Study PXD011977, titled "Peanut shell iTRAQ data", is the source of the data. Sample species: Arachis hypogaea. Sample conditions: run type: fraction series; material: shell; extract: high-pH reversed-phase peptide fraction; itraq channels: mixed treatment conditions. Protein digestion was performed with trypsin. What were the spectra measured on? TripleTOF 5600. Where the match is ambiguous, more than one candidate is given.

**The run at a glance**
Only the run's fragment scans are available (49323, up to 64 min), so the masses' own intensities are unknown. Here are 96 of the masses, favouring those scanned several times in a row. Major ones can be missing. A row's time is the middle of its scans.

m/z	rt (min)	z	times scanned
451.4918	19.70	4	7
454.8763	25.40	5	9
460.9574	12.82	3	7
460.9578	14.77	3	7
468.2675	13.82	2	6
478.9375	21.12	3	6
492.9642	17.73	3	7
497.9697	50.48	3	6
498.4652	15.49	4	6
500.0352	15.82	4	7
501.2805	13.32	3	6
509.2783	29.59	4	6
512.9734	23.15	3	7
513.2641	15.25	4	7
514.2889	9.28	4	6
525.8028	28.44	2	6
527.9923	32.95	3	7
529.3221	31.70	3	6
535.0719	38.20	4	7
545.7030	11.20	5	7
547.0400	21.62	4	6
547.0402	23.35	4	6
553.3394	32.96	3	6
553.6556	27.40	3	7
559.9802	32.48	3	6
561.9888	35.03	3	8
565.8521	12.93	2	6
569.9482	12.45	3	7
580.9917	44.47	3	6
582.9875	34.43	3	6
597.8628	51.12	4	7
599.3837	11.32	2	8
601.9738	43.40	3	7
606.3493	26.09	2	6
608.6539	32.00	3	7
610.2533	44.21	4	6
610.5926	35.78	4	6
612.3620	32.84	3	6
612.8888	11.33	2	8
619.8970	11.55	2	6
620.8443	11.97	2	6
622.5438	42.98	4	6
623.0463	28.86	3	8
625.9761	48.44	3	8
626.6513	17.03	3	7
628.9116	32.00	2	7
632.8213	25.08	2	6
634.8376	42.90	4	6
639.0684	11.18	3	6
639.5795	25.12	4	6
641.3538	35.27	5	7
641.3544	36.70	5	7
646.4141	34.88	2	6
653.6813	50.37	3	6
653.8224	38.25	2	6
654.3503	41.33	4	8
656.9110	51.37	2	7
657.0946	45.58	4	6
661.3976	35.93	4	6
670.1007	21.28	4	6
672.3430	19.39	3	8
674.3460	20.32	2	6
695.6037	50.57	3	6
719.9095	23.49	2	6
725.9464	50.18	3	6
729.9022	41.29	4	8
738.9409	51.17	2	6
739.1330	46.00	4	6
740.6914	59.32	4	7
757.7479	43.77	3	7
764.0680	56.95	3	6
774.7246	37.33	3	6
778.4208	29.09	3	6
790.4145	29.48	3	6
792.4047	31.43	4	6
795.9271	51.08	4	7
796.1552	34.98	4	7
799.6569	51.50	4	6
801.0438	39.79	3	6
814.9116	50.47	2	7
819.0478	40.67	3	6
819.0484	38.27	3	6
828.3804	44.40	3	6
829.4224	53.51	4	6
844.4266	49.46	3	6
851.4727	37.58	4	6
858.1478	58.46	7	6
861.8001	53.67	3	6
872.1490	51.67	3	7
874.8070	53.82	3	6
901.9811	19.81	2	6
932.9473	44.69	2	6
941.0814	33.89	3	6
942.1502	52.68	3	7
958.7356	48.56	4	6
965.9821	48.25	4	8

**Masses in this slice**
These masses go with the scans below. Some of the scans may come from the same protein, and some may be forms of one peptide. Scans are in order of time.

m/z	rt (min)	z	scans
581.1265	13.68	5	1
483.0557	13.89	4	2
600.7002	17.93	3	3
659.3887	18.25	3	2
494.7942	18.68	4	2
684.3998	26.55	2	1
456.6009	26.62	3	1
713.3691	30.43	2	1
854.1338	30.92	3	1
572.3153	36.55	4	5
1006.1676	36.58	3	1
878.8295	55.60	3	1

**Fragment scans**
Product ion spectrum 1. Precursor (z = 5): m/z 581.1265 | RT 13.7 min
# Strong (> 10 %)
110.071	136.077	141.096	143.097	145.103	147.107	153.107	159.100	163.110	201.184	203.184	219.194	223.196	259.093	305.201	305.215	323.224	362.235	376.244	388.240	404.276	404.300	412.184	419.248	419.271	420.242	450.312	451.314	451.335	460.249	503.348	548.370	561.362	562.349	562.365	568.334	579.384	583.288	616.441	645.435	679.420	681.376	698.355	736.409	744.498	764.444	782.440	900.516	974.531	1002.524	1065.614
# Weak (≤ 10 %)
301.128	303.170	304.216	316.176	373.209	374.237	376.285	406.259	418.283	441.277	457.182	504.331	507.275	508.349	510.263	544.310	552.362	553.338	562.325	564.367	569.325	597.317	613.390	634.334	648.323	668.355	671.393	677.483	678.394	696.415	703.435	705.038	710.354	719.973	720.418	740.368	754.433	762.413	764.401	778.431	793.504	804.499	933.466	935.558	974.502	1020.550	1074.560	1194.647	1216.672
Marked peaks: 451.31 = y1, 579.38 = y2, 406.26 = b1, 553.34 = b2, 681.38 = b4, 782.44 = b5, 460.25 = b6++, 1020.55 = b7, 668.36 = b10++, 705.04 = b14+++, 562.35 = y2-NH3, 1002.52 = b7-H2O, 710.35 = b11-NH3++, 110.07 = immonium H, 305.22 = intact tag
Best candidate: [iTRAQ8plex]-TFGATHTIN[Deamidated]STK[iTRAQ8plex]EDPIQK[iTRAQ8plex] (more likely than not, 70%) / [iTRAQ8plex]-TFGATHTINSTK[iTRAQ8plex]EDPIQK[iTRAQ8plex] with an M+1 precursor (less likely, 20%)
From: Enoyl reductase (ER) domain-containing protein (Ahy_A03g012282, A0A445DSZ0)

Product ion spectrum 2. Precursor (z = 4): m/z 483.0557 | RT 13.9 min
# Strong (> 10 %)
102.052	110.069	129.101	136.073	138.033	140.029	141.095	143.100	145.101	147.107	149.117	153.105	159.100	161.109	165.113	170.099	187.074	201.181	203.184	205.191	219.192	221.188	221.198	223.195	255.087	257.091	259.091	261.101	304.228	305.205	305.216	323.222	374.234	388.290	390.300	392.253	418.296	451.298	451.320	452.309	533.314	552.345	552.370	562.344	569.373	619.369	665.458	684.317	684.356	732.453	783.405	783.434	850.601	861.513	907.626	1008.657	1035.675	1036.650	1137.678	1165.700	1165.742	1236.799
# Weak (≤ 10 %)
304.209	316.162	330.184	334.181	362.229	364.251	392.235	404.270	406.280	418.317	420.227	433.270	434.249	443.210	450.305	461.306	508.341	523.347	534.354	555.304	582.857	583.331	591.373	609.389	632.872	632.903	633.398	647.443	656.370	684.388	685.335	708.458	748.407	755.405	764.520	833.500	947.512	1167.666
Marked peaks: 451.32 = y1, 552.37 = y2, 665.46 = y3, 764.52 = y4, 418.30 = b1, 850.60 = b2, 907.63 = b3, 1036.65 = b4, 1165.70 = b5, 534.35 = y2-H2O, 647.44 = y3-H2O, 390.30 = a1, 305.22 = intact tag
Best candidate: [iTRAQ8plex]-LK[iTRAQ8plex]GEEVLTK[iTRAQ8plex] (almost certain, 99%)
From: signal-recognition-particle GTPase (Ahy_A06g028200, A0A445CQH2)

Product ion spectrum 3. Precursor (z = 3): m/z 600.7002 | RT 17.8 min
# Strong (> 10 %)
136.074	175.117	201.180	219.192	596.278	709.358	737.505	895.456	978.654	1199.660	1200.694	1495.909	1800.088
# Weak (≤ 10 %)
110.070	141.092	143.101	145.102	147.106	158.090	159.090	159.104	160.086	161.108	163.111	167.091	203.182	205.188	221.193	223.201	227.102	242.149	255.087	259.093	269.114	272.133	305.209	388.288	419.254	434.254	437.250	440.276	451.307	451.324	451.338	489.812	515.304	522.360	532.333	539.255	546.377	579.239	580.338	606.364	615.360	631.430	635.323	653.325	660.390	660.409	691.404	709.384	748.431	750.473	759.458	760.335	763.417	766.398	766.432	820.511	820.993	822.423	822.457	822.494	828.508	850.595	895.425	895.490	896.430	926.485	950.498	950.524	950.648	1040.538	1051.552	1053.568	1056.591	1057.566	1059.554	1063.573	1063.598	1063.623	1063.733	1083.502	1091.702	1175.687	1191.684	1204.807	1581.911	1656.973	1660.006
Marked peaks: 175.12 = y1, 539.26 = y5, 596.28 = y6, 709.36 = y7, 822.46 = y8, 950.50 = y9, 1063.60 = y10, 737.51 = b1, 850.60 = b2, 978.65 = b3, 546.38 = b4++, 1204.81 = b5, 631.43 = b6++, 158.09 = y1-NH3, 272.13 = y3-NH3, 950.65 = a3, 1800.09 = precursor, 136.07 = immonium Y
Best candidate: [iTRAQ8plex]-K[iTRAQ8plex]IQIIGSYGGR (almost certain, 99%)
From: Enoyl reductase (ER) domain-containing protein (Ahy_A03g012282, A0A445DSZ0)

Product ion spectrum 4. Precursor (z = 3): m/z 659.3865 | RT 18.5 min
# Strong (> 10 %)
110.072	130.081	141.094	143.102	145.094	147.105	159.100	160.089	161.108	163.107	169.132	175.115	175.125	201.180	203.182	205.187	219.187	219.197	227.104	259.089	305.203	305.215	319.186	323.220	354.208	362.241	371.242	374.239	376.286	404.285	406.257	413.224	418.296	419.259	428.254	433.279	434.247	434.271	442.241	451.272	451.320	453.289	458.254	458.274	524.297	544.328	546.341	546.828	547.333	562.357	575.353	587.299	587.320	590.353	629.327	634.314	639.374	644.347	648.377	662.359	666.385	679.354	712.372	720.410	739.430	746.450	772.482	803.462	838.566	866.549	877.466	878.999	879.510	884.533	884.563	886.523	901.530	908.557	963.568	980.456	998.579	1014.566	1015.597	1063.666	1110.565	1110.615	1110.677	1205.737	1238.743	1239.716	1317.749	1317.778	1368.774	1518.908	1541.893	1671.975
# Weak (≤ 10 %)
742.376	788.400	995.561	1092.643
Marked peaks: 371.24 = y3, 458.27 = y4, 587.32 = y5, 884.53 = y8, 1110.62 = y10, 434.25 = b1, 866.55 = b2, 1092.64 = b4, 546.83 = b4++, 1205.74 = b5, 1518.91 = b8, 803.46 = b9++, 901.53 = b11++, 354.21 = y3-NH3, 995.56 = y9-H2O, 406.26 = a1, 838.57 = a2, 305.22 = intact tag
Best candidate: [iTRAQ8plex]-EK[iTRAQ8plex]PELLAESPVR (almost certain, 99%)
From: signal-recognition-particle GTPase (Ahy_A06g028200, A0A445CQH2)

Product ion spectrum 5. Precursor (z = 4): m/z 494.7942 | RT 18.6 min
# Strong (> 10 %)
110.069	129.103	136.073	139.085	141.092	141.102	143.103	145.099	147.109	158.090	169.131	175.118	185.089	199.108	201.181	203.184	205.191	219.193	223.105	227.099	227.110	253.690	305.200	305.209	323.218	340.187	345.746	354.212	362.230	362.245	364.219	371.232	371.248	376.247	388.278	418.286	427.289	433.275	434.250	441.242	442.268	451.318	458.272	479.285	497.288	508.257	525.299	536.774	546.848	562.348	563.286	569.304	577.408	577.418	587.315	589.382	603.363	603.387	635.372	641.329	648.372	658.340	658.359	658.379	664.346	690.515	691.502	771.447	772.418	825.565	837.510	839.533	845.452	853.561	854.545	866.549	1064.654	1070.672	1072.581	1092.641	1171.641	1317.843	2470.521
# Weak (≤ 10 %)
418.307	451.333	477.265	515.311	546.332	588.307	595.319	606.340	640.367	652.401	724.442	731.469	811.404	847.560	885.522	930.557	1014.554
Same neutral mass as scan 4, at another charge and at about the same time. The peaks in common include that scan's b1, b2, b4, y3, y4 and y5.
Marked peaks: 175.12 = y1, 371.23 = y3, 458.27 = y4, 587.32 = y5, 658.36 = y6, 771.45 = y7, 434.25 = b1, 866.55 = b2, 1092.64 = b4, 603.36 = b5++, 158.09 = y1-NH3, 354.21 = y3-NH3, 441.24 = y4-NH3, 569.30 = y5-H2O, 641.33 = y6-NH3, 1064.65 = a4, 305.21 = intact tag
Best candidate: [iTRAQ8plex]-EK[iTRAQ8plex]PELLAESPVR (almost certain, 99%)
From: signal-recognition-particle GTPase (Ahy_A06g028200, A0A445CQH2)

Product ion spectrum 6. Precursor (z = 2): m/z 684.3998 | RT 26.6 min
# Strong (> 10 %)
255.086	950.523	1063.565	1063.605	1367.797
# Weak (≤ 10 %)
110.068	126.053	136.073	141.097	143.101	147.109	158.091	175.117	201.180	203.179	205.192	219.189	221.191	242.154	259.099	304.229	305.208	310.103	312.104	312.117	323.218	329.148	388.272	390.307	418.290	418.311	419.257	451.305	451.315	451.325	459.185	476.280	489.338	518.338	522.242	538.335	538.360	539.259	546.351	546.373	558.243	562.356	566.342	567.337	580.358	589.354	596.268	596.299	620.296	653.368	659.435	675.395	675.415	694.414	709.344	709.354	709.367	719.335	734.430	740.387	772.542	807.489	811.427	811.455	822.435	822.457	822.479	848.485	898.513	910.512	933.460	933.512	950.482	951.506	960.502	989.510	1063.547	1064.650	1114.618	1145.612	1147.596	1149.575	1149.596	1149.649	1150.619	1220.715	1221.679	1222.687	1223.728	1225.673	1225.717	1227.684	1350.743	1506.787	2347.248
Compared with scan 3, the neutral mass is about 432.29 Da lighter. The peaks in common include scan 3's y1, y5, y6, y7 and y8. Moved by the same mass: that scan's b2 to 418.29 (b1 here), b3 to 546.35 (b2 here).
Marked peaks: 175.12 = y1, 539.26 = y5, 596.27 = y6, 709.37 = y7, 822.46 = y8, 950.52 = y9, 418.29 = b1, 546.35 = b2, 659.44 = b3, 158.09 = y1-NH3, 933.46 = y9-NH3, 390.31 = a1, 675.40 = precursor-H2O++, 136.07 = immonium Y, 305.21 = intact tag
Best candidate: [iTRAQ8plex]-IQIIGSYGGR (highly likely, 90%)
From: Enoyl reductase (ER) domain-containing protein (Ahy_A03g012282, A0A445DSZ0)

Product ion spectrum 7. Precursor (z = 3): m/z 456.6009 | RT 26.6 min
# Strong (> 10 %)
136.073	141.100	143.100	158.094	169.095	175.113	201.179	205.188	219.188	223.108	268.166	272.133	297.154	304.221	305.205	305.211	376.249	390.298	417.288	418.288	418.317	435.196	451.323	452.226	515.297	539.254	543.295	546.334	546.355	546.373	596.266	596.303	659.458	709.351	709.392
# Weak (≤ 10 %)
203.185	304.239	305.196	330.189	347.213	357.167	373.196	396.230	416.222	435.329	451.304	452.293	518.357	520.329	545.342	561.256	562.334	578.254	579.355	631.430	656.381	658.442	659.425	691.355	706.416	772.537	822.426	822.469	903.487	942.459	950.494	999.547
The same neutral mass as scan 6, in a different charge state and at about the same time. The peaks in common include scan 6's b2, y5 and y7.
Marked peaks: 452.23 = y4, 539.25 = y5, 709.35 = y7, 950.49 = y9, 546.36 = b2, 772.54 = b4, 158.09 = y1-NH3, 272.13 = y3-NH3, 435.20 = y4-NH3, 691.36 = y7-H2O, 390.30 = a1, 518.36 = a2, 136.07 = immonium Y, 305.21 = intact tag
Best candidate: [iTRAQ8plex]-IQIIGSYGGR (almost certain, 99%)
From: Enoyl reductase (ER) domain-containing protein (Ahy_A03g012282, A0A445DSZ0)

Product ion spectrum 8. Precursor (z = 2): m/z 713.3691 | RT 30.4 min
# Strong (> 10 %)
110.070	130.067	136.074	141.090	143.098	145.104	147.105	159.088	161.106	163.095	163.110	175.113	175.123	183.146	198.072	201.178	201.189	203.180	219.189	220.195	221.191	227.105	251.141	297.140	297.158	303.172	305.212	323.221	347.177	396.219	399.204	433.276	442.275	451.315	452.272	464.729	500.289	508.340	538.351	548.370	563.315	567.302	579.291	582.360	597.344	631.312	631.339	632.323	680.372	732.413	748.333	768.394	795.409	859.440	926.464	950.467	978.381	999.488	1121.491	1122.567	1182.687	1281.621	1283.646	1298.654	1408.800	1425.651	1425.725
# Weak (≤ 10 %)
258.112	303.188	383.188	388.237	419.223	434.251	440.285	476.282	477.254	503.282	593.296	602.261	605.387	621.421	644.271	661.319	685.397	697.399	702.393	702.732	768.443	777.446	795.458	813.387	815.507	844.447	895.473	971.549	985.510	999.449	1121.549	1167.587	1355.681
Marked peaks: 500.29 = y4, 631.31 = y5, 859.44 = y7, 452.27 = b1, 567.30 = b2, 680.37 = b3, 795.41 = b4, 926.46 = b5, 1122.57 = b7, 1425.73 = precursor
Best candidate: [iTRAQ8plex]-FDLDMPVER (about even, 40%)
From: Nuclear pore complex protein NUP205 (Ahy_A08g040763, A0A445C0L4), if the peptide is right

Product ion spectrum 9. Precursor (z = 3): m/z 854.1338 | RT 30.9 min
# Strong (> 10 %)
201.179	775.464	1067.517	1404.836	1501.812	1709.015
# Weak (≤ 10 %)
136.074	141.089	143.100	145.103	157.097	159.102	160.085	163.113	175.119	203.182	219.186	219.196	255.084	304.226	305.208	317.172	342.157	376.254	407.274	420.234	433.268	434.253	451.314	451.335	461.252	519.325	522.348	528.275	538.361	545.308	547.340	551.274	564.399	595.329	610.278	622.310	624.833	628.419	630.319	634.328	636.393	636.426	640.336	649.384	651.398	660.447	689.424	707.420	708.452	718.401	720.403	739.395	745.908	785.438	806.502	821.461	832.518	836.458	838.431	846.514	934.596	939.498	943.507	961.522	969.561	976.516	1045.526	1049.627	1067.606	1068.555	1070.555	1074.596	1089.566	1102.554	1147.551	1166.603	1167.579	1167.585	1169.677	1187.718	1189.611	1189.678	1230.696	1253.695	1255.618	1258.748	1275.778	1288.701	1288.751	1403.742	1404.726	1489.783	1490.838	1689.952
Marked peaks: none made
Best candidate: unidentified

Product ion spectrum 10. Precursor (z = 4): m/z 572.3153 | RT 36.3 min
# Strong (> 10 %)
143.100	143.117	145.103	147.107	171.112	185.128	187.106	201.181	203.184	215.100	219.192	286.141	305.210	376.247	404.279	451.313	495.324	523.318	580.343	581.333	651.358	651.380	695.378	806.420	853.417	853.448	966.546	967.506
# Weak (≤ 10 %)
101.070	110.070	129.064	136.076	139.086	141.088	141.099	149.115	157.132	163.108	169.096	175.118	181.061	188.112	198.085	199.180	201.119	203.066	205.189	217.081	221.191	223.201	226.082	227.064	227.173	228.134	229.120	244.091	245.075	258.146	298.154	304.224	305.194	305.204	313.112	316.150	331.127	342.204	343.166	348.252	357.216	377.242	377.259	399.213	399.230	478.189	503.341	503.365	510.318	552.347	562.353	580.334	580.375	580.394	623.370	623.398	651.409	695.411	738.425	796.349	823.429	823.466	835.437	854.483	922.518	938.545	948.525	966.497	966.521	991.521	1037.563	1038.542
Marked peaks: 451.31 = y1, 695.38 = y3, 922.52 = y5, 376.25 = b1, 523.32 = b2, 580.34 = b3, 651.38 = b4, 853.45 = b6, 966.52 = b7, 562.35 = y2-H2O, 806.42 = y4-NH3, 835.44 = b6-H2O, 948.53 = b7-H2O, 348.25 = a1, 495.32 = a2, 552.35 = a3, 286.14 = AVD internal, 316.15 = SDI internal, 331.13 = GASD internal, 342.20 = DII internal, 101.07 = immonium Q
Best candidate: [iTRAQ8plex]-AFGASDIIAVDVQDEK[iTRAQ8plex] (almost certain, 99%)
From: Enoyl reductase (ER) domain-containing protein (Ahy_A03g012282, A0A445DSZ0)

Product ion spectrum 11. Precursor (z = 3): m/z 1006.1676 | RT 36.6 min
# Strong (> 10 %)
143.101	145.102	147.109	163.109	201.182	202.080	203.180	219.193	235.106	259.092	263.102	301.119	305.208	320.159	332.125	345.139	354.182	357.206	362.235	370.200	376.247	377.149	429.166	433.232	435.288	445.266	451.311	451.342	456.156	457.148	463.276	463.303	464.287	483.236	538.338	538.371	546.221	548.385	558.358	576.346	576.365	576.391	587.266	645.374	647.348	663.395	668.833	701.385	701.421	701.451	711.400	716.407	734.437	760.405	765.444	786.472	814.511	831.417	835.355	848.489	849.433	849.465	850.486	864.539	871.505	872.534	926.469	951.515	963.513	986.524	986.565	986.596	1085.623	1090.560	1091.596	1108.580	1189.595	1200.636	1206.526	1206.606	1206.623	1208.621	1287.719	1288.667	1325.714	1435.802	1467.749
Marked peaks: 451.31 = y1, 701.42 = y3, 814.51 = y4, 871.51 = y5, 986.57 = y6, 1085.62 = y7, 1200.64 = y8, 376.25 = b1, 463.28 = b2, 576.37 = b3, 663.40 = b4, 734.44 = b5, 849.47 = b6, 963.51 = b7, 1206.61 = b9, 445.27 = b2-H2O, 558.36 = b3-H2O, 435.29 = a2, 377.15 = DFN internal
Best candidate: [iTRAQ8plex]-ASISADNQDFNDFSDVDGLYSK[iTRAQ8plex] (almost certain, 99%)
From: Lipoxygenase (Ahy_A09g045390, A0A445BMA0)

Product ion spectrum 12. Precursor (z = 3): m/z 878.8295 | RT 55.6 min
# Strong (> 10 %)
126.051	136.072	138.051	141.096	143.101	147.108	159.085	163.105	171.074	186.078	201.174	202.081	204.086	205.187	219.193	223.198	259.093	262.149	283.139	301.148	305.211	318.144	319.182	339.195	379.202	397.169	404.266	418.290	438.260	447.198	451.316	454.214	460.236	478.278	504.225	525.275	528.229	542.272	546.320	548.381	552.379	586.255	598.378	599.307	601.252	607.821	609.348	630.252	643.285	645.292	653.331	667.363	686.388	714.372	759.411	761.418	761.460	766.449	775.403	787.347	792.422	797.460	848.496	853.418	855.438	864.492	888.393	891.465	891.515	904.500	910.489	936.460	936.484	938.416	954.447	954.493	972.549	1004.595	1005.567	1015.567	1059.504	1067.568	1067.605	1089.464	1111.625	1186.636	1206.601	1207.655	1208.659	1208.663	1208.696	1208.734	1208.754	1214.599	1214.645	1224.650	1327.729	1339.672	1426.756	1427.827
Marked peaks: 451.32 = y1, 1111.63 = y7, 1208.70 = y8, 891.52 = y13++, 954.49 = b6, 1067.57 = b7, 1214.65 = b8, 1327.73 = b9, 936.48 = b6-H2O
Best candidate: [iTRAQ8plex]-FADNTTLFLVPPSDFLTK[iTRAQ8plex] (highly likely, 90%)
From: RRM domain-containing protein (Ahy_B03g068218, A0A445A9D8)

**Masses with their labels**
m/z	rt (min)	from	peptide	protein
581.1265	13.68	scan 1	[iTRAQ8plex]-TFGATHTIN[Deamidated]STK[iTRAQ8plex]EDPIQK[iTRAQ8plex] (uncertain)	Enoyl reductase (ER) domain-containing protein (A0A445DSZ0)
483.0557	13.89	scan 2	[iTRAQ8plex]-LK[iTRAQ8plex]GEEVLTK[iTRAQ8plex]	signal-recognition-particle GTPase (A0A445CQH2)
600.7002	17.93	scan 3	[iTRAQ8plex]-K[iTRAQ8plex]IQIIGSYGGR	Enoyl reductase (ER) domain-containing protein (A0A445DSZ0)
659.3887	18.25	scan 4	[iTRAQ8plex]-EK[iTRAQ8plex]PELLAESPVR	signal-recognition-particle GTPase (A0A445CQH2)
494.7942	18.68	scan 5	[iTRAQ8plex]-EK[iTRAQ8plex]PELLAESPVR	signal-recognition-particle GTPase (A0A445CQH2)
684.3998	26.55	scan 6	[iTRAQ8plex]-IQIIGSYGGR	Enoyl reductase (ER) domain-containing protein (A0A445DSZ0)
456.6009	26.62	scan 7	[iTRAQ8plex]-IQIIGSYGGR	Enoyl reductase (ER) domain-containing protein (A0A445DSZ0)
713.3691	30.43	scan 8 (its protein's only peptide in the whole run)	[iTRAQ8plex]-FDLDMPVER (only a guess)	Nuclear pore complex protein NUP205 (A0A445C0L4), if the peptide is right (rests on one peptide)
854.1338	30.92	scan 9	unknown	-
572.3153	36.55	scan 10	[iTRAQ8plex]-AFGASDIIAVDVQDEK[iTRAQ8plex]	Enoyl reductase (ER) domain-containing protein (A0A445DSZ0)
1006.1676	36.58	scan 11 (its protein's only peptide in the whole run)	[iTRAQ8plex]-ASISADNQDFNDFSDVDGLYSK[iTRAQ8plex]	Lipoxygenase (A0A445BMA0) (rests on one peptide)
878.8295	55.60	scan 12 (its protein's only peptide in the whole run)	[iTRAQ8plex]-FADNTTLFLVPPSDFLTK[iTRAQ8plex]	RRM domain-containing protein (A0A445A9D8) (rests on one peptide)

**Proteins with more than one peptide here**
- Scans 1, 3, 6, 7 and 10: 4 peptides of Enoyl reductase (ER) domain-containing protein (Ahy_A03g012282, A0A445DSZ0). These scans cover residues 270-285, 291-308 and 367-377 of its 430 residues.
- Scans 2, 4 and 5: 2 peptides of signal-recognition-particle GTPase (Ahy_A06g028200, A0A445CQH2). These scans cover residues 108-116 and 478-489 of its 691 residues.